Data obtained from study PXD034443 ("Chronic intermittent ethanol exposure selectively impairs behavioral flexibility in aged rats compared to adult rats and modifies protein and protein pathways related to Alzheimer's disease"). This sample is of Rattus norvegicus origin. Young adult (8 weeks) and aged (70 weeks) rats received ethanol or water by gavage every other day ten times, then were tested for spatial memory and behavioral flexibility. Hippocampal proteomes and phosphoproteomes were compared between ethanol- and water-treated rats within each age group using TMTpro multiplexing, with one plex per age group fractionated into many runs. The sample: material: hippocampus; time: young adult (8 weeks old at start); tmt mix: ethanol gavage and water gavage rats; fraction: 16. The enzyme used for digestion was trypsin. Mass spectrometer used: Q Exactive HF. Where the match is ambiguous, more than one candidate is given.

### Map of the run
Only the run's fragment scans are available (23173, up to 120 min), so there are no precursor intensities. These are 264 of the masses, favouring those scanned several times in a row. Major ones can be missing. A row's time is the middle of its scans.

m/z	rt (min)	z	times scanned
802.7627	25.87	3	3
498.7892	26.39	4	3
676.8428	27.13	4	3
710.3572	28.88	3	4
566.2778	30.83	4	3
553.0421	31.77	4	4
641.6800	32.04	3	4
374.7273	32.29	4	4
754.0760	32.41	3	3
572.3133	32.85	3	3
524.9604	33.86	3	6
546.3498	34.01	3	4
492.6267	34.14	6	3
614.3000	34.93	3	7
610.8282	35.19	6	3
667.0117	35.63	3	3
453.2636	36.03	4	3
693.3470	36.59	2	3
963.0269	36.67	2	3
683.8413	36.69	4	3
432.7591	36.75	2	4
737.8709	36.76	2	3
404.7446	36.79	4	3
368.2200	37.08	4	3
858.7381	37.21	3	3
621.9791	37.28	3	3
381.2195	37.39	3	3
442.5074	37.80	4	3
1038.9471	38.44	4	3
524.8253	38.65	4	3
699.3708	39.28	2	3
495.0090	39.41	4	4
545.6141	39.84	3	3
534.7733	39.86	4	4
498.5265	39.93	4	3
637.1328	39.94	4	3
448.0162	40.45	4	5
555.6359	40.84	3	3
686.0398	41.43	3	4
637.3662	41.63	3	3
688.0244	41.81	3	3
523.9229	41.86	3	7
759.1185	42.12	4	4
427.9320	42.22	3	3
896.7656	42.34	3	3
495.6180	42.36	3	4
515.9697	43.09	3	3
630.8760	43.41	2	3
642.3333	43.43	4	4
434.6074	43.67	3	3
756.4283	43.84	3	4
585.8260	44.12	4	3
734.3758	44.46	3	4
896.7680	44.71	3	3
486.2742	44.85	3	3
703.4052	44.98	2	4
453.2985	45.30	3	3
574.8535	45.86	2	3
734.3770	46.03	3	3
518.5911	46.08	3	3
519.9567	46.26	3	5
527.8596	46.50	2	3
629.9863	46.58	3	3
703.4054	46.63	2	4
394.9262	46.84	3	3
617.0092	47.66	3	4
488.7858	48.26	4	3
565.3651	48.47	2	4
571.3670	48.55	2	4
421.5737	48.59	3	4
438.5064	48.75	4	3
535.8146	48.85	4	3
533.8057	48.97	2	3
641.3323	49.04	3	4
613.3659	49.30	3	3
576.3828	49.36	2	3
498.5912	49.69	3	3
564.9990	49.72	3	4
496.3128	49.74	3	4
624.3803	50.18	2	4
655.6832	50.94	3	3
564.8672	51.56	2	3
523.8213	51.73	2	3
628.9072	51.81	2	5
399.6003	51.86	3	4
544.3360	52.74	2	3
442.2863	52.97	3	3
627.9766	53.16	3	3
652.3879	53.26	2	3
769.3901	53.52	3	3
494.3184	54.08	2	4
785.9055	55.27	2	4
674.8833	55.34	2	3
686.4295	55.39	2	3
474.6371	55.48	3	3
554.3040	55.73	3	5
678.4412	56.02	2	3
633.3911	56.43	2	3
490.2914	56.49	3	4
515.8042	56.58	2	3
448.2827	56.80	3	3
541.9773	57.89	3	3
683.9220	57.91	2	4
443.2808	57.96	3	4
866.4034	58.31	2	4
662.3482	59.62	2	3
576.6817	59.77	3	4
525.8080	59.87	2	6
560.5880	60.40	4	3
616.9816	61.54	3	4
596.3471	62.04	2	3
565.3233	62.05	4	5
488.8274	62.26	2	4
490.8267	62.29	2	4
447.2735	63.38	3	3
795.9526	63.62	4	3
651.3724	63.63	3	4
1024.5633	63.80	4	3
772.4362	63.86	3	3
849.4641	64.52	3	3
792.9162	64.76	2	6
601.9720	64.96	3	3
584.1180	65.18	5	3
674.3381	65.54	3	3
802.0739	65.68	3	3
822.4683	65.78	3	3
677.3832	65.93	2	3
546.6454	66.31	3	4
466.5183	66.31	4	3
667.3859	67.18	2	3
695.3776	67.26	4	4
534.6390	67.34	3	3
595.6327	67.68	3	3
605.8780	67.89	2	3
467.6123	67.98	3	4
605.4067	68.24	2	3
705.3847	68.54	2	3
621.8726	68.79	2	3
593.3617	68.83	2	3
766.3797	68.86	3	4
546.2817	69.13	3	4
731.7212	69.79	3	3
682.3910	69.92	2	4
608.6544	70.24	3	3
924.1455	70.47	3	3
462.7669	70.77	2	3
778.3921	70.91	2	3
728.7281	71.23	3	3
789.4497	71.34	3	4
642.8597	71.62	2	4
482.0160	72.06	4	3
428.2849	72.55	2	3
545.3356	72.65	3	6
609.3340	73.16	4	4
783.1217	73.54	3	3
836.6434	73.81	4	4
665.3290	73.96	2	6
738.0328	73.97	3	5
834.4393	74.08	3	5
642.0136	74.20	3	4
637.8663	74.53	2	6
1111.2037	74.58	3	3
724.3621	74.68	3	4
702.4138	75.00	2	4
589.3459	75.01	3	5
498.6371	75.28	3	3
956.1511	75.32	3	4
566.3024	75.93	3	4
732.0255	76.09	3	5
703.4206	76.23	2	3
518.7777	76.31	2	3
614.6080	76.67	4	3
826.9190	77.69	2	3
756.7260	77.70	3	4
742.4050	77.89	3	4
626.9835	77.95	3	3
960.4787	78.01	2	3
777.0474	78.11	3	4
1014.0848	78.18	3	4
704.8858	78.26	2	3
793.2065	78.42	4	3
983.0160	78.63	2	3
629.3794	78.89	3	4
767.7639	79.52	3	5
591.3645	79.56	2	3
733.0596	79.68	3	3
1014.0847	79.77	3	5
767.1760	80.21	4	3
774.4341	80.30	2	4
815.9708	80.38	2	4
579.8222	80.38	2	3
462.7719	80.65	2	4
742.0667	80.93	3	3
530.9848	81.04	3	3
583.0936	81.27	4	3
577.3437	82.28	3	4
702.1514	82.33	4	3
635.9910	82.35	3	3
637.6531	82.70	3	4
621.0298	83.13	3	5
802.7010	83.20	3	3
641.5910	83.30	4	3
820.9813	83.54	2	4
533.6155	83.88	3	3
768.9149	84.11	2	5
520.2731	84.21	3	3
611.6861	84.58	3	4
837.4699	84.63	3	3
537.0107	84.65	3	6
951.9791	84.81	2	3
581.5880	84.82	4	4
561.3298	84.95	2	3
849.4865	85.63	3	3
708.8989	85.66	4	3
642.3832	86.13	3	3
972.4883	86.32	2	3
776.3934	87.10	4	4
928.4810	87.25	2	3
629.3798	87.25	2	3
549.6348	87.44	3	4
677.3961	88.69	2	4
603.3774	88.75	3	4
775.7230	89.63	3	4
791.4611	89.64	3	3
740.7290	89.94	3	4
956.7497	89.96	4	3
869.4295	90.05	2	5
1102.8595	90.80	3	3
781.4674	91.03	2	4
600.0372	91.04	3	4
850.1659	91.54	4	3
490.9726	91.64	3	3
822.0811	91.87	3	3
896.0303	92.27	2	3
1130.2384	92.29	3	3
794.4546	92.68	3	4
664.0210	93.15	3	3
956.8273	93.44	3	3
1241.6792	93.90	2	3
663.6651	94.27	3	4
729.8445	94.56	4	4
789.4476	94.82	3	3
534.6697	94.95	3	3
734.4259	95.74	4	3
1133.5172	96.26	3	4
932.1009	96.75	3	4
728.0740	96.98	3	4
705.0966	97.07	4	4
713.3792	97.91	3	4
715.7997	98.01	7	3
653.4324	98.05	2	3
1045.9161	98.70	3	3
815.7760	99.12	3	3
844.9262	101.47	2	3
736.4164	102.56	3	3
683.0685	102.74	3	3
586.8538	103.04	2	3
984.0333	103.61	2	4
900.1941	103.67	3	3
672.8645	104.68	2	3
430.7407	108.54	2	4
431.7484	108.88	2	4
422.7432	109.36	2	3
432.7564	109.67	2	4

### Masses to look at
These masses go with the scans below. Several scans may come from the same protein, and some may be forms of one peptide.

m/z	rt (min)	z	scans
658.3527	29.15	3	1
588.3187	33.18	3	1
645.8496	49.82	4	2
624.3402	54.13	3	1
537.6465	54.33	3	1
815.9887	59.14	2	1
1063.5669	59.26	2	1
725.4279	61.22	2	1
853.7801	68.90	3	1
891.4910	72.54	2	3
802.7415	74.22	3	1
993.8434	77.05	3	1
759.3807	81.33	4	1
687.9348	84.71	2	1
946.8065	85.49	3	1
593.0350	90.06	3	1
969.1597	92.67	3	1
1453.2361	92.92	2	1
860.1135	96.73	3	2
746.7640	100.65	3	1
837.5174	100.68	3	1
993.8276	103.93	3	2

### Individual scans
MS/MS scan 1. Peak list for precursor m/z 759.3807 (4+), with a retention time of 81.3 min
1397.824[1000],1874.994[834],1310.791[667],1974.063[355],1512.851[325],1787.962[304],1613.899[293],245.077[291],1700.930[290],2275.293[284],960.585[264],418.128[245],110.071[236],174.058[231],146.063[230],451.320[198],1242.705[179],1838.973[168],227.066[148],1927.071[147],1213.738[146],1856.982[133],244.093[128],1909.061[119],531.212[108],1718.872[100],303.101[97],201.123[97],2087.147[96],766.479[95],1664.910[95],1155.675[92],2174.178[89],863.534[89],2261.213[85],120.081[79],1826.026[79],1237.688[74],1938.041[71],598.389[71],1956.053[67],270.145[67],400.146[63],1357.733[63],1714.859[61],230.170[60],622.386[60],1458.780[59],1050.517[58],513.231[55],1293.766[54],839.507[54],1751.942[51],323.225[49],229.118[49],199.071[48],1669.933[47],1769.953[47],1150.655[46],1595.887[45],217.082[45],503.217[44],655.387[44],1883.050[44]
Candidate peptides:
#1 (+42.01)-MEDIDQSSLVSSSTDSPPRPPPAFK(+304.21) [high, 99%]
Source protein: Reticulon-4 (Rtn4, Q9JK11)
Ions assigned: 1397.824 y10 | 1874.994 y15 | 1310.791 y9 | 1974.063 y16 | 1512.851 y11 | 1787.962 y14 | 1613.899 y12 | 245.077 internal ED | 1700.930 y13 | 960.585 y6 | 418.128 b3 | 174.058 b1 | 146.063 a1 | 451.320 y1 | 227.066 internal ED-H2O | 1213.738 y8 | 1856.982 y15-H2O | 244.093 internal DQ | 531.212 b4 | 303.101 b2 | 201.123 internal SL | 2087.147 y17 | 766.479 y4 | 2174.178 y18 | 863.534 y5 | 2261.213 y19 | 120.081 immonium F | 598.389 y2 | 1956.053 y16-H2O | 1293.766 y9-NH3 | 229.118 internal DI | 199.071 internal TD-H2O | 1769.953 y14-H2O | 1595.887 y12-H2O | 217.082 internal TD | 503.217 a4

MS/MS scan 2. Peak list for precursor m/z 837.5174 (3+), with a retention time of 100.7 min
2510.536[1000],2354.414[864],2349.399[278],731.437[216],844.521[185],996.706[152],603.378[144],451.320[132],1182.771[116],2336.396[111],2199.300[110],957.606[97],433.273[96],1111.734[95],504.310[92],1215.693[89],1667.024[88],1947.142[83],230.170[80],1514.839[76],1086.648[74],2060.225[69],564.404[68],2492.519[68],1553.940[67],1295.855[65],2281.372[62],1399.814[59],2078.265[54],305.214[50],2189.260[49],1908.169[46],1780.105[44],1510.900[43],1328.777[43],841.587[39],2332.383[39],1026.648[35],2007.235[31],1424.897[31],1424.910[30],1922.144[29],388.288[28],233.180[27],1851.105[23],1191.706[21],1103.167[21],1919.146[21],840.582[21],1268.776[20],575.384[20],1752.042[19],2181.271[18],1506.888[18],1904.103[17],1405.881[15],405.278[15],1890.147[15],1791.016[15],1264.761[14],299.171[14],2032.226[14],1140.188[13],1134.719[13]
Candidate peptides:
#1 (+304.21)-QAVQILEELADK(+304.21)LK(+304.21) [high, 99%]
Source protein: Endophilin-A2 (Sh3gl1, O35964)
Ions assigned: 2510.536 precursor | 731.437 b4 | 844.521 b5 | 996.706 y3 | 603.378 b3 | 451.320 y1 | 1182.771 y5 | 957.606 b6 | 433.273 b1 | 1111.734 y4 | 504.310 b2 | 1215.693 b8 | 1667.024 y9 | 1947.142 b12 | 1514.839 b11 | 1086.648 b7 | 2060.225 b13 | 564.404 y2 | 1553.940 y8 | 1295.855 y6 | 1399.814 b10 | 2078.265 y13 | 305.214 intact tag | 1908.169 y11 | 1780.105 y10 | 1328.777 b9 | 2007.235 y12 | 1424.897 y7 | 1919.146 a12 | 575.384 a3 | 405.278 a1 | 1890.147 y11-H2O | 299.171 internal AVQ | 2032.226 a13

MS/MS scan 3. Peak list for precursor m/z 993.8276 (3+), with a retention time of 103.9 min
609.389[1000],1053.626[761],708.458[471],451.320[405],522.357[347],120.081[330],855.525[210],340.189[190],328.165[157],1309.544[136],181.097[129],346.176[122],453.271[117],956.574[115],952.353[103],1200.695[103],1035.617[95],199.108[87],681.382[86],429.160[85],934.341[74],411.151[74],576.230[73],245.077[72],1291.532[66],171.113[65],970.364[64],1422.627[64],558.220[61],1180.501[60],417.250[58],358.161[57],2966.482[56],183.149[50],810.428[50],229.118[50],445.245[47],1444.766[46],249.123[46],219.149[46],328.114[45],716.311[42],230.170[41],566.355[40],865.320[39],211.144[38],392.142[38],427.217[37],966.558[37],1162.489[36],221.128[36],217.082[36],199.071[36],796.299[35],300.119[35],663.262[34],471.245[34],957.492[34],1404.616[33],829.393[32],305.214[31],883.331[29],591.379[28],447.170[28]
Candidate peptides:
#1 ESETFSDSSPIEIIDEFPTFVSAK(+304.21) [high, 99%]
Source protein: Reticulon-4 (Rtn4, Q9JK11)
Ions assigned: 609.389 y3 | 1053.626 y7 | 708.458 y4 | 451.320 y1 | 522.357 y2 | 120.081 immonium F | 855.525 y5 | 340.189 internal PIE | 328.165 internal FPT-H2O | 1309.544 b12 | 181.097 internal PT-H2O | 346.176 internal FPT | 453.271 internal PIEI | 956.574 y6 | 952.353 b9-H2O | 1200.695 y8 | 1035.617 y7-H2O | 199.108 internal PT | 681.382 internal PIEIID | 429.160 b4-H2O | 576.230 b5-H2O | 245.077 internal DE | 1291.532 b12-H2O | 171.113 internal PT-CO | 970.364 b9 | 1422.627 b13 | 1180.501 b11 | 358.161 internal IDE | 183.149 internal PI-CO | 229.118 internal ID | 445.245 internal PTFV | 1444.766 y10 | 249.123 internal TF | 328.114 b3-H2O | 566.355 internal PIEII | 865.320 b8-H2O | 211.144 internal PI | 427.217 internal SPIE | 1162.489 b11-H2O | 221.128 internal TF-CO | 217.082 b2 | 199.071 b2-H2O | 796.299 b7 | 663.262 b6-H2O | 471.245 internal EIID | 1404.616 b13-H2O | 305.214 intact tag | 883.331 b8 | 591.379 y3-H2O | 447.170 b4

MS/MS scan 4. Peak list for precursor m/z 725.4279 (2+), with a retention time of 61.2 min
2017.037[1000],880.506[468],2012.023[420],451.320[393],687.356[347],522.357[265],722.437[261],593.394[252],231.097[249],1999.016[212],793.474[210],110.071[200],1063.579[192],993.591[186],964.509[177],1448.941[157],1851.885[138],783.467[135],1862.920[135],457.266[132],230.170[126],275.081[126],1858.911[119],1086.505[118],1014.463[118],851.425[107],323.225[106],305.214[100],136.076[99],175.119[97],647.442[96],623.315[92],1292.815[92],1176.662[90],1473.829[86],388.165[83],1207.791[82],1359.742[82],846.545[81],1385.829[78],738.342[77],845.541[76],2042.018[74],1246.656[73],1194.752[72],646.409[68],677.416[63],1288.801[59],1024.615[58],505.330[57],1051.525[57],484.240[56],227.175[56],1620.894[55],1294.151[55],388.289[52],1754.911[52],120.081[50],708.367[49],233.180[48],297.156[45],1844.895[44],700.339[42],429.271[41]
Candidate peptides:
#1 TELLLSAEAAK(+304.21) [high, 99%]
Source protein: Early endosome antigen 1 (Eea1, A0A8I6AIN6)
Ions assigned: 880.506 y6 | 451.320 y1 | 522.357 y2 | 722.437 y4 | 593.394 y3 | 231.097 b2 | 793.474 y5 | 993.591 y7 | 457.266 b4 | 305.214 intact tag | 505.330 y2-NH3 | 429.271 a4

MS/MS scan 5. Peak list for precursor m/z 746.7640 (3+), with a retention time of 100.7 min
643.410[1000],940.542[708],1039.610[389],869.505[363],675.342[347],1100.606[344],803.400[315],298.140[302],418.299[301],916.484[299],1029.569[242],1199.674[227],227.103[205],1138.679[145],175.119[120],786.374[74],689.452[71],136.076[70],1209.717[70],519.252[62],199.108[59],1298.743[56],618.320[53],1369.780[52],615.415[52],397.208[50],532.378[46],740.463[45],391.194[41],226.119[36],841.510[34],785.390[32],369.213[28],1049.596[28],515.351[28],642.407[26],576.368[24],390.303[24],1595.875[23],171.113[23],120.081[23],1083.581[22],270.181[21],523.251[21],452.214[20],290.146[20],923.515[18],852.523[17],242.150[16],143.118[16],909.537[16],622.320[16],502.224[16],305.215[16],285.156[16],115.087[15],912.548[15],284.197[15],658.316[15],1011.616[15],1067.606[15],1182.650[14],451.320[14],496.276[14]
Candidate peptides:
#1 (+304.21)-LPQPEAVVALLQGVQTDR [high, 99%]
Source protein: Scribble planar cell polarity protein (Scrib, A0ABK0LKA1)
Ions assigned: 643.410 b3 | 940.542 b6 | 1039.610 b7 | 869.505 b5 | 675.342 y6 | 1100.606 y10 | 803.400 y7 | 298.140 internal PEA | 418.299 b1 | 916.484 y8 | 1029.569 y9 | 1199.674 y11 | 227.103 internal PE | 1138.679 b8 | 175.119 y1 | 786.374 y7-NH3 | 1209.717 b9 | 519.252 y4 | 199.108 internal PE-CO | 1298.743 y12 | 618.320 y5 | 1369.780 y13 | 615.415 a3 | 397.208 internal PEAV | 740.463 b4 | 391.194 y3 | 226.119 internal PQ | 841.510 a5 | 785.390 y7-H2O | 515.351 b2 | 390.303 a1 | 1595.875 y15 | 171.113 internal AV | 1083.581 y10-NH3 | 270.181 internal AVV | 523.251 internal PQPEA | 452.214 internal PQPE | 290.146 y2 | 923.515 b6-NH3 | 242.150 internal LQ | 143.118 internal AV-CO | 622.320 internal PQPEAV | 502.224 y4-NH3 | 305.215 intact tag | 285.156 internal QGV | 912.548 a6 | 284.197 internal VAL | 658.316 y6-NH3 | 1011.616 a7 | 1182.650 y11-NH3 | 496.276 internal PEAVV

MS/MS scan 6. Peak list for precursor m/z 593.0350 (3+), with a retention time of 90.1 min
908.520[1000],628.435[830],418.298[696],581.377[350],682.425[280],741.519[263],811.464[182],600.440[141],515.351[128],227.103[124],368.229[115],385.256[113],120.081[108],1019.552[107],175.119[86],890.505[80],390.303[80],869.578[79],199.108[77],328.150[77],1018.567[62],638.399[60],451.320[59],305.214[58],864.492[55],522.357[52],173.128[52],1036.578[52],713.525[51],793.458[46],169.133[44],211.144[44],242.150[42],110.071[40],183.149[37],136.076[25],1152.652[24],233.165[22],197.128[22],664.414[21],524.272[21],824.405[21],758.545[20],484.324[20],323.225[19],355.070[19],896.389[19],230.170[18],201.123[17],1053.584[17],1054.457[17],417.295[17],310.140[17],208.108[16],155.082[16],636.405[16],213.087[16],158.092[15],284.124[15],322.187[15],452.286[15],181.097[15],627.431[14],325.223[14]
Candidate peptides:
#1 (+304.21)-LPLLQPETPVPLR [high, 99%]
Source protein: Scribble planar cell polarity protein (Scrib, A0ABK0LKA1)
Ions assigned: 908.520 y8 | 628.435 b3 | 418.298 b1 | 581.377 y5 | 682.425 y6 | 741.519 b4 | 811.464 y7 | 600.440 a3 | 515.351 b2 | 227.103 internal PE | 368.229 y3-NH3 | 385.256 y3 | 1019.552 y9-NH3 | 175.119 y1 | 890.505 y8-H2O | 390.303 a1 | 869.578 b5 | 199.108 internal TP | 328.150 internal PET | 1018.567 y9-H2O | 305.214 intact tag | 1036.578 y9 | 713.525 a4 | 793.458 y7-H2O | 169.133 internal PV-CO | 211.144 internal PL | 242.150 internal LQ | 183.149 internal PL-CO | 197.128 internal PV | 664.414 y6-H2O | 524.272 internal PETPV | 484.324 y4 | 310.140 internal PET-H2O | 158.092 y1-NH3 | 452.286 internal PLLQ | 181.097 internal TP-H2O

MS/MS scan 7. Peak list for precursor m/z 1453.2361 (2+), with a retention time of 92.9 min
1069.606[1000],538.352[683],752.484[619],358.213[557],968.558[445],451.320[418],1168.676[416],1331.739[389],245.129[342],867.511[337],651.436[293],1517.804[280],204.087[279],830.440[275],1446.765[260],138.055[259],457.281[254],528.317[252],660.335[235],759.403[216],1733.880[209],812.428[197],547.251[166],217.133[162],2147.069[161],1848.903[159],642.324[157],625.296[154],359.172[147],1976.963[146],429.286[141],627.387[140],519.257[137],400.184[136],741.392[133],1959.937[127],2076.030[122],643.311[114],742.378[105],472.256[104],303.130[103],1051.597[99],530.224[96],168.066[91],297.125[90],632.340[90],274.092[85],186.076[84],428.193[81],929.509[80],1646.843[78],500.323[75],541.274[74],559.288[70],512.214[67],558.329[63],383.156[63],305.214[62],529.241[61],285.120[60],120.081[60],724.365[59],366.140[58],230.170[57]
Candidate peptides:
#1 TSNPFLVAVQDSEADYVTTDTLSK(+304.21) [high, 99%]
Source protein: Reticulon-4 (Rtn4, Q9JK11)
Ions assigned: 1069.606 y7 | 538.352 y2 | 752.484 y4 | 358.213 internal PFL | 968.558 y6 | 451.320 y1 | 1168.676 y8 | 1331.739 y9 | 245.129 internal PF | 867.511 y5 | 651.436 y3 | 1517.804 y11 | 830.440 b8 | 1446.765 y10 | 457.281 internal PFLV | 528.317 internal PFLVA | 660.335 b6 | 759.403 b7 | 1733.880 y13 | 812.428 b8-H2O | 547.251 b5 | 217.133 internal PF-CO | 2147.069 y17 | 1848.903 y14 | 642.324 b6-H2O | 359.172 internal NPF | 1976.963 y15 | 627.387 internal PFLVAV | 519.257 a5 | 400.184 b4 | 741.392 b7-H2O | 1959.937 y15-NH3 | 2076.030 y16 | 643.311 b6-NH3 | 742.378 b7-NH3 | 472.256 internal NPFL | 303.130 b3 | 1051.597 y7-H2O | 530.224 b5-NH3 | 632.340 a6 | 929.509 b9 | 1646.843 y12 | 383.156 b4-NH3 | 305.214 intact tag | 529.241 b5-H2O | 285.120 b3-H2O | 120.081 immonium F

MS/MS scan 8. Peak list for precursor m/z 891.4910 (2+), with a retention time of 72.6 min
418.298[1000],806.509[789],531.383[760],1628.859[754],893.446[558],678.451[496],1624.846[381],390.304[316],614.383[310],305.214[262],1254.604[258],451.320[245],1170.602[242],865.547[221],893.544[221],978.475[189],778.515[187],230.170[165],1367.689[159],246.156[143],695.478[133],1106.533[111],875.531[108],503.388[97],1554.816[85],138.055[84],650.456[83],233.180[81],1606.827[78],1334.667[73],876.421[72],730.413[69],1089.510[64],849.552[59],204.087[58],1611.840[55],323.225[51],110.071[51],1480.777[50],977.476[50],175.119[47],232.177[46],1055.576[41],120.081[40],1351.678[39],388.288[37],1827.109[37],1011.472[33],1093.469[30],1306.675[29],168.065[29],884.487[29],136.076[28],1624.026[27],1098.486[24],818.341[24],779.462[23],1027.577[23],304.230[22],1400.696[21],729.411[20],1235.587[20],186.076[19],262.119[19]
Candidate peptides:
#1 (+304.21)-LIFQSC(+57.02)DYK(+304.21) [high, 99%]
Source protein: Ankyrin repeat and sterile alpha motif domain-containing protein 1B (Anks1b, P0C6S7)
Ions assigned: 418.298 b1 | 806.509 b4 | 531.383 b2 | 678.451 b3 | 390.304 a1 | 614.383 y2 | 305.214 intact tag | 451.320 y1 | 865.547 a5 | 893.544 b5 | 778.515 a4 | 875.531 b5-H2O | 503.388 a2 | 650.456 a3 | 120.081 immonium F | 136.076 immonium Y | 729.411 y3

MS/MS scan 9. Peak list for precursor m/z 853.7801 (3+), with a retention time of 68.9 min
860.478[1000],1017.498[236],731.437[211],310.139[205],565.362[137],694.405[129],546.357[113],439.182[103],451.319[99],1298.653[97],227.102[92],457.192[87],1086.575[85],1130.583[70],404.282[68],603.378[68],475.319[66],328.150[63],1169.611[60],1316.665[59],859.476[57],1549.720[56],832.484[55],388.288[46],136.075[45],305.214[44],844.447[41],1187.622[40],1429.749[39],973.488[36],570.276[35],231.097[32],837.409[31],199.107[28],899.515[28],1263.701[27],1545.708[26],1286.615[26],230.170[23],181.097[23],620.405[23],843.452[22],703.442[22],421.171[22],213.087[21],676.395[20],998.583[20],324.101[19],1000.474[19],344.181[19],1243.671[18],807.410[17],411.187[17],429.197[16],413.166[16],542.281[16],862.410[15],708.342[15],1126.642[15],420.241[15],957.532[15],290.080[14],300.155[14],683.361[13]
Candidate peptides:
#1 (+304.21)-VAAGQEPETELLYC(+57.02)ENK(+304.21) [high, 99%]
Source protein: Adenosine 5'-monophosphoramidase HINT3 (Hint3, Q8K3P7)
Ions assigned: 860.478 b6 | 1017.498 y5 | 731.437 b5 | 310.139 internal PET-H2O | 565.362 y2 | 694.405 y3 | 546.357 b3 | 451.319 y1 | 1298.653 b10-H2O | 227.102 internal EP | 457.192 internal EPET | 1086.575 b8 | 1130.583 y6 | 404.282 b1 | 603.378 b4 | 475.319 b2 | 328.150 internal PET | 1169.611 b9-H2O | 1316.665 b10 | 832.484 a6 | 136.075 immonium Y | 305.214 intact tag | 1187.622 b9 | 1429.749 b11 | 570.276 internal PETEL | 231.097 internal ET | 837.409 y4-NH3 | 199.107 internal EP-CO | 843.452 b6-NH3 | 703.442 a5 | 213.087 internal ET-H2O | 676.395 y3-H2O | 324.101 internal YC(+57.02) | 1000.474 y5-NH3 | 344.181 internal TEL | 1243.671 y7 | 957.532 b7 | 290.080 internal C(+57.02)E | 683.361 internal PETELL

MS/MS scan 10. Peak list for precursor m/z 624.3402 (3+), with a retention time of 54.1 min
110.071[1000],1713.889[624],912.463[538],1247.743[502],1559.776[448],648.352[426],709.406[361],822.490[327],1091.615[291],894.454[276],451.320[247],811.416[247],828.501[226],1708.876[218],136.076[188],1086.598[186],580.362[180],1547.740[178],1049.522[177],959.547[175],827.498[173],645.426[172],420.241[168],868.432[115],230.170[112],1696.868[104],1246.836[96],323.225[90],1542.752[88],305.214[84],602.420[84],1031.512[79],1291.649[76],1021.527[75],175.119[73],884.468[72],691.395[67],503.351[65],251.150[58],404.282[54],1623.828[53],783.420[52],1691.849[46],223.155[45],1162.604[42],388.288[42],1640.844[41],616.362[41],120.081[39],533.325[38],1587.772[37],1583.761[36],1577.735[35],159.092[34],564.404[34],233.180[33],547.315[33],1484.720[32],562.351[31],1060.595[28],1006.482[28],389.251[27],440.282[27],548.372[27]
Candidate peptides:
#1 (+304.21)-DLDYTHLEEK(+304.21) [high, 99%]
Source protein: Early endosome antigen 1 (Eea1, A0A8I6AIN6)
Ions assigned: 110.071 immonium H | 912.463 b5 | 648.352 b3 | 709.406 y3 | 822.490 y4 | 894.454 b5-H2O | 451.320 y1 | 811.416 b4 | 136.076 immonium Y | 580.362 y2 | 1049.522 b6 | 959.547 y5 | 420.241 b1 | 305.214 intact tag | 1031.512 b6-H2O | 1291.649 b8 | 1021.527 a6 | 884.468 a5 | 691.395 y3-H2O | 251.150 internal HL | 783.420 a4 | 223.155 internal HL-CO | 1162.604 b7 | 533.325 b2 | 562.351 y2-H2O | 1060.595 y6

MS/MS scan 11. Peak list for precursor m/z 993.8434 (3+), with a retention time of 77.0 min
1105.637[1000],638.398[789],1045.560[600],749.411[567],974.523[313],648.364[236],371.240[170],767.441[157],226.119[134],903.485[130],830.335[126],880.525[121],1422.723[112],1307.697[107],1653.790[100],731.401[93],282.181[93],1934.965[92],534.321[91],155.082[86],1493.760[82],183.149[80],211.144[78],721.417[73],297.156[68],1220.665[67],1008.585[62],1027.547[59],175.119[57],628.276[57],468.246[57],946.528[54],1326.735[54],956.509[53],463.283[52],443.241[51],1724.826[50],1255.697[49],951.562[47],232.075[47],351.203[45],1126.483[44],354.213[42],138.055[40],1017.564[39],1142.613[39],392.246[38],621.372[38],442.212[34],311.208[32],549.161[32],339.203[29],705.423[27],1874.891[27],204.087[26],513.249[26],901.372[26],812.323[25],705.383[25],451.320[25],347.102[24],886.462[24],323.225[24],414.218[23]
Candidate peptides:
#1 (+304.21)-SAANTPGAAPLAC(+57.02)ADSDPGALEPGLPVR [high, 99%]
Source protein: FYVE, RhoGEF and PH domain-containing protein 1 (Fgd1, A0A8I5ZMG2)
Ions assigned: 1105.637 y11 | 638.398 y6 | 1045.560 b9 | 749.411 b5 | 974.523 b8 | 648.364 b4 | 371.240 y3 | 767.441 y7 | 226.119 internal PGA | 903.485 b7 | 880.525 y8 | 1422.723 y14 | 1307.697 y13 | 1653.790 y16 | 731.401 b5-H2O | 282.181 internal APL | 1934.965 y19 | 534.321 b3 | 155.082 internal PG | 1493.760 y15 | 183.149 internal PL-CO | 211.144 internal PL | 721.417 a5 | 297.156 internal PGAA | 1220.665 y12 | 1008.585 y10 | 1027.547 b9-H2O | 175.119 y1 | 628.276 internal PLAC(+57.02)AD | 468.246 internal PGALE | 946.528 a8 | 1326.735 b12 | 956.509 b8-H2O | 463.283 b2 | 1724.826 y17 | 1255.697 b11 | 951.562 y9 | 232.075 internal AC(+57.02) | 354.213 y3-NH3 | 1017.564 a9 | 1142.613 b10 | 392.246 b1 | 621.372 y6-NH3 | 442.212 internal PLAC(+57.02) | 339.203 internal PGAL | 1874.891 b17 | 513.249 internal PLAC(+57.02)A | 347.102 internal C(+57.02)AD | 886.462 b7-NH3

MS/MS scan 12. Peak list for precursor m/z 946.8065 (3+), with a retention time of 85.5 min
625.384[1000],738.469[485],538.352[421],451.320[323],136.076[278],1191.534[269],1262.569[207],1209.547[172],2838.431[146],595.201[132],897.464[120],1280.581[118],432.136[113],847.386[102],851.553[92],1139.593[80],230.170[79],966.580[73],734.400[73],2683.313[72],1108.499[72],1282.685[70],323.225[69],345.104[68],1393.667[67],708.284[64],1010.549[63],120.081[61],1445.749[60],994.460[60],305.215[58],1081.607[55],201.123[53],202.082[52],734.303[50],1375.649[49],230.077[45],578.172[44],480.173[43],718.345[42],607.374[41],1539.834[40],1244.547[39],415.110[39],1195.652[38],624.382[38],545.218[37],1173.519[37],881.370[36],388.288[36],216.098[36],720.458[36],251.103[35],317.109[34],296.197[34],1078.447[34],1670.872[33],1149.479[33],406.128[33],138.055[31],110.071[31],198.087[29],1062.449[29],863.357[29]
Candidate peptides:
#1 ISLQM(+15.99)EEFNTAIYSNDDLLSSK(+304.21) [high, 99%]
Source protein: Reticulon-4 (Rtn4, Q9JK11)
Ions assigned: 625.384 y3 | 738.469 y4 | 538.352 y2 | 451.320 y1 | 136.076 immonium Y | 1191.534 b10-H2O | 1262.569 b11-H2O | 1209.547 b10 | 1280.581 b11 | 432.136 internal SNDD | 847.386 b7 | 851.553 y5 | 966.580 y6 | 1108.499 b9 | 1282.685 y9 | 345.104 internal NDD | 1393.667 b12 | 120.081 immonium F | 1445.749 y10 | 994.460 b8 | 305.215 intact tag | 1081.607 y7 | 201.123 b2 | 202.082 internal SN | 1375.649 b12-H2O | 230.077 internal ND | 480.173 internal YSND | 718.345 b6 | 607.374 y3-H2O | 1195.652 y8 | 216.098 internal NT | 720.458 y4-H2O | 251.103 internal YS | 317.109 internal SND | 296.197 b3-H2O | 406.128 internal M(+15.99)EE | 198.087 internal NT-H2O

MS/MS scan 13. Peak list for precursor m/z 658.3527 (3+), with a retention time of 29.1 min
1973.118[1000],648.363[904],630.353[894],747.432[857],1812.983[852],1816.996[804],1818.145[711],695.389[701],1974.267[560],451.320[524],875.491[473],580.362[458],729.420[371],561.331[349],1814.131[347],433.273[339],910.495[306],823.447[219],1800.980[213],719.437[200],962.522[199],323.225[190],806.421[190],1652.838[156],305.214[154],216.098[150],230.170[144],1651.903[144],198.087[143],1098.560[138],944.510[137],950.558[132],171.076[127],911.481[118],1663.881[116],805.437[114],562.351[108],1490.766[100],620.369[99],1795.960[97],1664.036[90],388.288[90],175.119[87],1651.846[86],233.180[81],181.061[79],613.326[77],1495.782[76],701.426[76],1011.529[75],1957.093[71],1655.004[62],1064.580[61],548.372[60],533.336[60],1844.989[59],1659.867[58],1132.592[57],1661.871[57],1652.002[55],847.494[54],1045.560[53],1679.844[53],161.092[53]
Candidate peptides:
#1 (+304.21)-QQSVQSTSQDEK(+304.21) [high, 99%]
Source protein: WASH complex subunit 4 (Washc4, D4A7I6)
Ions assigned: 648.363 b3 | 630.353 b3-H2O | 747.432 b4 | 695.389 y3 | 451.320 y1 | 875.491 b5 | 580.362 y2 | 729.420 b4-H2O | 561.331 b2 | 433.273 b1 | 823.447 y4 | 719.437 a4 | 962.522 b6 | 806.421 y4-NH3 | 305.214 intact tag | 216.098 internal QS | 198.087 internal QS-H2O | 1098.560 y7 | 944.510 b6-H2O | 805.437 y4-H2O | 562.351 y2-H2O | 620.369 a3 | 1011.529 y6 | 533.336 a2 | 1132.592 b8-H2O | 847.494 a5 | 1045.560 b7-H2O

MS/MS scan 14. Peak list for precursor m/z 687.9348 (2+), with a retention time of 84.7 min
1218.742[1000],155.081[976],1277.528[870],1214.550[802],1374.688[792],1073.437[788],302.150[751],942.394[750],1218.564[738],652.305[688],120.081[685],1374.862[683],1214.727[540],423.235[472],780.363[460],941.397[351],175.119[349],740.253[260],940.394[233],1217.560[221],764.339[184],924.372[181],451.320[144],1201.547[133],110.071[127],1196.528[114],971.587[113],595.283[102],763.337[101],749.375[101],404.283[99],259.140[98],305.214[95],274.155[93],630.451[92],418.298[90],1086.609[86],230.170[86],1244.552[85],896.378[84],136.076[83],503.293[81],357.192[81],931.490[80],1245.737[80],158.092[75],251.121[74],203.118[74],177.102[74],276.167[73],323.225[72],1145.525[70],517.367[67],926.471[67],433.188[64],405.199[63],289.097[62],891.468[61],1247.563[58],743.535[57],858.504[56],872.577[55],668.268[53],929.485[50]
Candidate peptides:
#1 (+304.21)-VILLENLTR [fairly high, 90%]
Source protein: Cullin-7 (Cul7, D3ZEF4)
Ions assigned: 1374.862 precursor | 175.119 y1 | 971.587 y8 | 404.283 b1 | 259.140 y2-NH3 | 305.214 intact tag | 630.451 b3 | 503.293 y4 | 158.092 y1-NH3 | 276.167 y2 | 517.367 b2 | 743.535 b4 | 858.504 y7 | 872.577 b5

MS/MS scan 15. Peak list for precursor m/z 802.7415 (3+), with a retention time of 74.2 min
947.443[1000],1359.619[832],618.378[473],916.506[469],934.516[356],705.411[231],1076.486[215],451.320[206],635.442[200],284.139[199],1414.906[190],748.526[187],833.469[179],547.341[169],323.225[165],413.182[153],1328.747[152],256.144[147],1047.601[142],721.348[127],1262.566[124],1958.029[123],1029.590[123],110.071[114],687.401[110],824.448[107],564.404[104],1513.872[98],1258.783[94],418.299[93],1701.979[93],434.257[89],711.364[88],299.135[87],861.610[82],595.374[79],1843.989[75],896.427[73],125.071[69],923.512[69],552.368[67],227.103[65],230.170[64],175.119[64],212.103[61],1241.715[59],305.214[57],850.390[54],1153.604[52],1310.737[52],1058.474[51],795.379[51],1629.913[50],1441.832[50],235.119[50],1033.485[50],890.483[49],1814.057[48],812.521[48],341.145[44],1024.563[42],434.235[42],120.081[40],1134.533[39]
Candidate peptides:
#1 (+304.21)-ELASQTLPWEPESAETTGR [high, 99%]
Source protein: Scribble planar cell polarity protein (Scrib, A0ABK0LKA1)
Ions assigned: 947.443 y9 | 1359.619 y12 | 618.378 b3 | 916.506 b6-H2O | 934.516 b6 | 705.411 b4 | 1076.486 y10 | 284.139 internal PW | 833.469 b5 | 547.341 b2 | 413.182 internal PWE | 256.144 internal PW-CO | 1047.601 b7 | 721.348 y7 | 1262.566 y11 | 1029.590 b7-H2O | 687.401 b4-H2O | 434.257 b1 | 227.103 internal EP | 175.119 y1 | 305.214 intact tag | 850.390 y8 | 1058.474 y10-H2O | 434.235 y4

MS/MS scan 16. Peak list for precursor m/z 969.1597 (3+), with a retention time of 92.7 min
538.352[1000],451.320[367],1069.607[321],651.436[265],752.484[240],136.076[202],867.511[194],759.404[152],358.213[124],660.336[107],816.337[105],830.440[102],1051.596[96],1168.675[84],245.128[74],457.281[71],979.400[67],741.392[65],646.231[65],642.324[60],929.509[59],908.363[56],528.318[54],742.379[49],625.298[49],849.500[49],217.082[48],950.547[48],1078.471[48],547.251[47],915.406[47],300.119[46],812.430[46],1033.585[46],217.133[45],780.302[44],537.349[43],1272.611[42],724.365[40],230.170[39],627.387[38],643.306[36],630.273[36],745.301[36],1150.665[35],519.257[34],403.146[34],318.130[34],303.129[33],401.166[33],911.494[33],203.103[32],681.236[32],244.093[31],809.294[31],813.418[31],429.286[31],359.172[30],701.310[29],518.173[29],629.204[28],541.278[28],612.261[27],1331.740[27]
The same neutral mass as scan 7, in a different charge state and at about the same time. The peaks in common include scan 7's y1, y2, y3, y4, y5, y7, y8 and y9.
Candidate peptides:
#1 TSNPFLVAVQDSEADYVTTDTLSK(+304.21) [high, 99%]
Source protein: Reticulon-4 (Rtn4, Q9JK11)
Ions assigned: 538.352 y2 | 451.320 y1 | 1069.607 y7 | 651.436 y3 | 752.484 y4 | 136.076 immonium Y | 867.511 y5 | 759.404 b7 | 358.213 internal PFL | 660.336 b6 | 830.440 b8 | 1051.596 y7-H2O | 1168.675 y8 | 245.128 internal PF | 457.281 internal PFLV | 741.392 b7-H2O | 642.324 b6-H2O | 929.509 b9 | 528.318 internal PFLVA | 742.379 b7-NH3 | 849.500 y5-H2O | 217.082 internal SE | 950.547 y6-H2O | 547.251 b5 | 300.119 internal TTD-H2O | 812.430 b8-H2O | 217.133 internal PF-CO | 627.387 internal PFLVAV | 643.306 b6-NH3 | 1150.665 y8-H2O | 519.257 a5 | 403.146 internal DSEA | 318.130 internal TTD | 303.129 b3 | 911.494 b9-H2O | 203.103 internal TT | 244.093 internal QD | 813.418 b8-NH3 | 359.172 internal NPF | 1331.740 y9

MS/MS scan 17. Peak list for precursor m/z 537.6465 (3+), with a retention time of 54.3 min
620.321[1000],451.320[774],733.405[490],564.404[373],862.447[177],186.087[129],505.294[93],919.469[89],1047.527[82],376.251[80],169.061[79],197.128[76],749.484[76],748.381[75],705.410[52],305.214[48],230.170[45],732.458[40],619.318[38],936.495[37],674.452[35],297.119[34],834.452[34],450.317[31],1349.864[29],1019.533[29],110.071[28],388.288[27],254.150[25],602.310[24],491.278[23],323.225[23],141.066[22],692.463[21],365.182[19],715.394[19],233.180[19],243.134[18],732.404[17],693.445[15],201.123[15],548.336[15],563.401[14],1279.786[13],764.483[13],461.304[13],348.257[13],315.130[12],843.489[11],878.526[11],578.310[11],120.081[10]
Candidate peptides:
#1 (+304.21)-AEDLEGQIK(+304.21) [high, 99%]
Source protein: Early endosome antigen 1 (Eea1, A0A8I6AIN6)
Ions assigned: 620.321 b3 | 451.320 y1 | 733.405 b4 | 564.404 y2 | 862.447 b5 | 186.087 internal GQ | 505.294 b2 | 919.469 b6 | 1047.527 b7 | 376.251 b1 | 749.484 y4 | 705.410 a4 | 305.214 intact tag | 732.458 y4-NH3 | 674.452 y3-H2O | 297.119 internal EGQ-H2O | 834.452 a5 | 1019.533 a7 | 602.310 b3-H2O | 692.463 y3 | 715.394 b4-H2O | 243.134 internal LE | 348.257 a1 | 315.130 internal EGQ | 878.526 y5

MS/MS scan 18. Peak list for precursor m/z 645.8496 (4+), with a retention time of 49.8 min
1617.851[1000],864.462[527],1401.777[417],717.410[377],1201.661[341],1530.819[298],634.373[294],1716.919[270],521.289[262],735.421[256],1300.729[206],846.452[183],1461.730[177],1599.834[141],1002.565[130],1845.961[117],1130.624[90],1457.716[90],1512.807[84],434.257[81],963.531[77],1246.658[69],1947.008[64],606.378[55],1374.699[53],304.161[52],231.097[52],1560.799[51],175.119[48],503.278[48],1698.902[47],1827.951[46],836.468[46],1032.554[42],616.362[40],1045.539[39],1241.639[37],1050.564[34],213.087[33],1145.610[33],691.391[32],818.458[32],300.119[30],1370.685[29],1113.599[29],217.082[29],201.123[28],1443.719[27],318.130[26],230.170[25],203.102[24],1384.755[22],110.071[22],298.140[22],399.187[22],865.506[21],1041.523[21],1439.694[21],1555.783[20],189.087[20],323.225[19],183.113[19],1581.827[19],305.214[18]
Candidate peptides:
#1 (+304.21)-ESLTEVSETVAQHK(+304.21)EER [high, 99%]
Source protein: Reticulon-4 (Rtn4, Q9JK11)
Ions assigned: 1617.851 y11 | 864.462 b5 | 1401.777 y9 | 717.410 b4-H2O | 1201.661 y7 | 1530.819 y10 | 634.373 b3 | 1716.919 y12 | 521.289 b2 | 735.421 b4 | 1300.729 y8 | 846.452 b5-H2O | 1599.834 y11-H2O | 1002.565 y5 | 1845.961 y13 | 1130.624 y6 | 1512.807 y10-H2O | 434.257 b1 | 963.531 b6 | 1947.008 y14 | 606.378 a3 | 304.161 y2 | 231.097 internal TE | 1560.799 b12-H2O | 175.119 y1 | 503.278 b2-H2O | 1698.902 y12-H2O | 1827.951 y13-H2O | 836.468 a5 | 1032.554 b7-H2O | 616.362 b3-H2O | 1050.564 b7 | 213.087 internal TE-H2O | 691.391 internal K(+304.21)EE | 300.119 internal SET-H2O | 1113.599 y6-NH3 | 217.082 internal SE | 201.123 internal SL | 318.130 internal SET | 203.102 internal TE-CO | 1384.755 y9-NH3 | 110.071 immonium H | 865.506 y4 | 189.087 internal SE-CO | 183.113 internal SL-H2O | 305.214 intact tag

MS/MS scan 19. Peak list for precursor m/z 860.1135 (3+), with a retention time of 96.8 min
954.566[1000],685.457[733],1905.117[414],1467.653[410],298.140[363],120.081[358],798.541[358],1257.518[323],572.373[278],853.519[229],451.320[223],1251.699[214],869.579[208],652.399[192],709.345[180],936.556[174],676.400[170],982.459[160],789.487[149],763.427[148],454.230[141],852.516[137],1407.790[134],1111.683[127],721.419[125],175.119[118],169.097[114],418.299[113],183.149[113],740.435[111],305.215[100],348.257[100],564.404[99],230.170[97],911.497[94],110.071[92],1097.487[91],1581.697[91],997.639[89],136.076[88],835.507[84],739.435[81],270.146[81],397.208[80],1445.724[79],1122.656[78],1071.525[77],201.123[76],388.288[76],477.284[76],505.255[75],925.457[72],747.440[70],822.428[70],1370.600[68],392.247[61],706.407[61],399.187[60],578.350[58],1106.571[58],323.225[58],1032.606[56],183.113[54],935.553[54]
Candidate peptides:
#1 (+304.21)-GPILLAQNPIC(+57.02)DC(+57.02)LGFGIC(+57.02)R [high, 99%]
Source protein: Polynucleotide 5'-hydroxyl-kinase NOL9 (Nol9, A0A8I5YBW7)
Ions assigned: 685.457 b4 | 1467.653 y12 | 120.081 immonium F | 798.541 b5 | 1257.518 y10 | 572.373 b3 | 869.579 b6 | 709.345 y6 | 982.459 y8 | 1111.683 b8 | 175.119 y1 | 305.215 intact tag | 1097.487 y9 | 1581.697 y13 | 997.639 b7 | 505.255 y4 | 822.428 y7 | 1370.600 y11

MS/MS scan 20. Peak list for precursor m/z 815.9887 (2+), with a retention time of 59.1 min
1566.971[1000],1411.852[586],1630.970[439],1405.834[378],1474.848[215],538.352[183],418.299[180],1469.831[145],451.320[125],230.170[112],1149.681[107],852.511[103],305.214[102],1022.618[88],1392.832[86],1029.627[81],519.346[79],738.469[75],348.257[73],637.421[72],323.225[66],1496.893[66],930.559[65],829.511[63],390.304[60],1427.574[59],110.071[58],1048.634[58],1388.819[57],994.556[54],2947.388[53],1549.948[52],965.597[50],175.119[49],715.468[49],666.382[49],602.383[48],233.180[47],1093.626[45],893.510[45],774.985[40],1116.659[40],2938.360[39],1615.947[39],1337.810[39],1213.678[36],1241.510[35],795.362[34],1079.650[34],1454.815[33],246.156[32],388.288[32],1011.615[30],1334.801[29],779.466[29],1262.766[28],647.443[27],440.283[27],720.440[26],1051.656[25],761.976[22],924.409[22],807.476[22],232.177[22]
Candidate peptides:
#1 (+304.21)-LTM(+15.99)LNTVSK(+304.21) [high, 99%]
Source protein: Endophilin-A2 (Sh3gl1, O35964)
Ions assigned: 1630.970 precursor | 538.352 y2 | 418.299 b1 | 451.320 y1 | 1149.681 y8-CH4SO | 852.511 y5 | 305.214 intact tag | 1029.627 b7-CH4SO | 519.346 b2 | 738.469 y4 | 637.421 y3 | 930.559 b6-CH4SO | 829.511 b5-CH4SO | 390.304 a1 | 1048.634 y7-CH4SO | 994.556 b6 | 965.597 y6 | 715.468 b4-CH4SO | 666.382 b3 | 602.383 b3-CH4SO | 1093.626 b7 | 893.510 b5 | 1116.659 b8-CH4SO | 1213.678 y8 | 779.466 b4 | 807.476 precursor-NH3^2+

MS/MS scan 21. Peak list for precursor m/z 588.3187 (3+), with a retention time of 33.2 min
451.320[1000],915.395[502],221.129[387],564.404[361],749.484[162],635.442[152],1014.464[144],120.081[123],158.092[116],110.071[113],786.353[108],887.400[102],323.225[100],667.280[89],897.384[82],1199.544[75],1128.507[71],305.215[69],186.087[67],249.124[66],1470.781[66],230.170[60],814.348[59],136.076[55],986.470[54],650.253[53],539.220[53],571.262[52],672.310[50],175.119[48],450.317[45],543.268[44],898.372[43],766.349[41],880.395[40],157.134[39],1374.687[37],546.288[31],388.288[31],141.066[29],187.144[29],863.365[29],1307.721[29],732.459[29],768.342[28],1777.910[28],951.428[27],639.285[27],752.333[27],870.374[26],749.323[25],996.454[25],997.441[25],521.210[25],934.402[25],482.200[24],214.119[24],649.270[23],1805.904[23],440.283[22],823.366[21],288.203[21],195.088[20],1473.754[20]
Candidate peptides:
#1 TFQGHTNEVNAIK(+304.21) [high, 99%]
Source protein: F-box-like/WD repeat-containing protein TBL1XR1 (Tbl1xr1, A6IHE1)
Ions assigned: 451.320 y1 | 915.395 b8 | 221.129 a2 | 564.404 y2 | 749.484 y4 | 635.442 y3 | 1014.464 b9 | 120.081 immonium F | 158.092 internal QG-CO | 110.071 immonium H | 786.353 b7 | 887.400 a8 | 897.384 b8-H2O | 1199.544 b11 | 1128.507 b10 | 305.215 intact tag | 186.087 internal QG | 249.124 b2 | 986.470 a9 | 571.262 b5 | 672.310 b6 | 543.268 a5 | 898.372 b8-NH3 | 732.459 y4-NH3 | 768.342 b7-H2O | 996.454 b9-H2O | 997.441 b9-NH3 | 482.200 internal HTNE | 214.119 internal VN | 195.088 internal GH

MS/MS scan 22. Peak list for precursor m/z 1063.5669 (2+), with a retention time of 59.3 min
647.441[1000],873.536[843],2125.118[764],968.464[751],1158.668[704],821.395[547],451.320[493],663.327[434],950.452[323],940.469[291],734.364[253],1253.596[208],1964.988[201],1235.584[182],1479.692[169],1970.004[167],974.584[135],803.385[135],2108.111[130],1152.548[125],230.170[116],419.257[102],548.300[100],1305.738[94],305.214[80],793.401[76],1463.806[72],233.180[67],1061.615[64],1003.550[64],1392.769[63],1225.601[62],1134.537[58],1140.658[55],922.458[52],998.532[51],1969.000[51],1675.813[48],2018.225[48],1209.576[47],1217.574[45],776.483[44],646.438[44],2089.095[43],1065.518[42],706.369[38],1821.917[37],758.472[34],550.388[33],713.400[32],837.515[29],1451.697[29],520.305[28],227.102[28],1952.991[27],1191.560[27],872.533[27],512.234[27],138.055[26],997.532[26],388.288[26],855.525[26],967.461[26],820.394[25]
Candidate peptides:
#1 (+304.21)-NEDASFPSTPEPVK(+304.21) [high, 99%]
Source protein: Reticulon-4 (Rtn4, Q9JK11)
Ions assigned: 647.441 y3 | 873.536 y5 | 968.464 b6 | 1158.668 y8 | 821.395 b5 | 451.320 y1 | 663.327 b3 | 950.452 b6-H2O | 940.469 a6 | 734.364 b4 | 1253.596 b9 | 1235.584 b9-H2O | 1479.692 b11 | 974.584 y6 | 803.385 b5-H2O | 1152.548 b8 | 419.257 b1 | 548.300 b2 | 1305.738 y9 | 305.214 intact tag | 793.401 a5 | 1463.806 y11 | 1061.615 y7 | 1392.769 y10 | 1225.601 a9 | 1134.537 b8-H2O | 1140.658 y8-H2O | 1675.813 b13 | 776.483 y4 | 1065.518 b7 | 706.369 a4 | 758.472 y4-H2O | 550.388 y2 | 1451.697 a11 | 520.305 a2 | 227.102 internal PE | 512.234 internal PSTPE | 855.525 y5-H2O

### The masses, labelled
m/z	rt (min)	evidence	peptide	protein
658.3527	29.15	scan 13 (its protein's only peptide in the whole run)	(+304.21)-QQSVQSTSQDEK(+304.21)	Washc4 (rests on one peptide)
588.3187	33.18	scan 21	TFQGHTNEVNAIK(+304.21)	Tbl1xr1
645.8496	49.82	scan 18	(+304.21)-ESLTEVSETVAQHK(+304.21)EER	Rtn4
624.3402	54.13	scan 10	(+304.21)-DLDYTHLEEK(+304.21)	Eea1
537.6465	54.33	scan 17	(+304.21)-AEDLEGQIK(+304.21)	Eea1
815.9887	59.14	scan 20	(+304.21)-LTM(+15.99)LNTVSK(+304.21)	Sh3gl1
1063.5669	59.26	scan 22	(+304.21)-NEDASFPSTPEPVK(+304.21)	Rtn4
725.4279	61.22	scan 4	TELLLSAEAAK(+304.21)	Eea1
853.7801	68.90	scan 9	(+304.21)-VAAGQEPETELLYC(+57.02)ENK(+304.21)	Hint3
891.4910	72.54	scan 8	(+304.21)-LIFQSC(+57.02)DYK(+304.21)	Anks1b
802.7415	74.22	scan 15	(+304.21)-ELASQTLPWEPESAETTGR	Scrib
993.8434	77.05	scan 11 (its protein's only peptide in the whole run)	(+304.21)-SAANTPGAAPLAC(+57.02)ADSDPGALEPGLPVR	Fgd1 (rests on one peptide)
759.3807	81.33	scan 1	(+42.01)-MEDIDQSSLVSSSTDSPPRPPPAFK(+304.21)	Rtn4
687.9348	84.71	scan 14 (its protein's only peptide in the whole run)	(+304.21)-VILLENLTR	Cul7 (rests on one peptide)
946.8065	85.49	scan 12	ISLQM(+15.99)EEFNTAIYSNDDLLSSK(+304.21)	Rtn4
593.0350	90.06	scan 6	(+304.21)-LPLLQPETPVPLR	Scrib
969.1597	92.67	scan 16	TSNPFLVAVQDSEADYVTTDTLSK(+304.21)	Rtn4
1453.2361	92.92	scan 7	TSNPFLVAVQDSEADYVTTDTLSK(+304.21)	Rtn4
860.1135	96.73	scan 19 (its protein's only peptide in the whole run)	(+304.21)-GPILLAQNPIC(+57.02)DC(+57.02)LGFGIC(+57.02)R	Nol9 (rests on one peptide)
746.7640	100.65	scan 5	(+304.21)-LPQPEAVVALLQGVQTDR	Scrib
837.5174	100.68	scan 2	(+304.21)-QAVQILEELADK(+304.21)LK(+304.21)	Sh3gl1
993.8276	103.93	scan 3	ESETFSDSSPIEIIDEFPTFVSAK(+304.21)	Rtn4

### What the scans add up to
- Scans 1, 3, 7, 12, 16, 18 and 22: 6 peptides of Reticulon-4 (Rtn4, Q9JK11). These scans cover residues 1-25, 421-434, 491-514, 746-762, 802-823 and 829-852 of its 1163 residues.
- Scans 2 and 20: 2 peptides of Endophilin-A2 (Sh3gl1, O35964). These scans cover residues 68-76 and 228-241 of its 368 residues.
- Scans 4, 10 and 17: 3 peptides of Early endosome antigen 1 (Eea1, A0A8I6AIN6). These scans cover residues 462-471, 795-805 and 872-880 of its 1558 residues.
- Scans 5, 6 and 15: 3 peptides of Scribble planar cell polarity protein (Scrib, A0ABK0LKA1). These scans cover residues 618-635, 830-842 and 1225-1243 of its 1663 residues.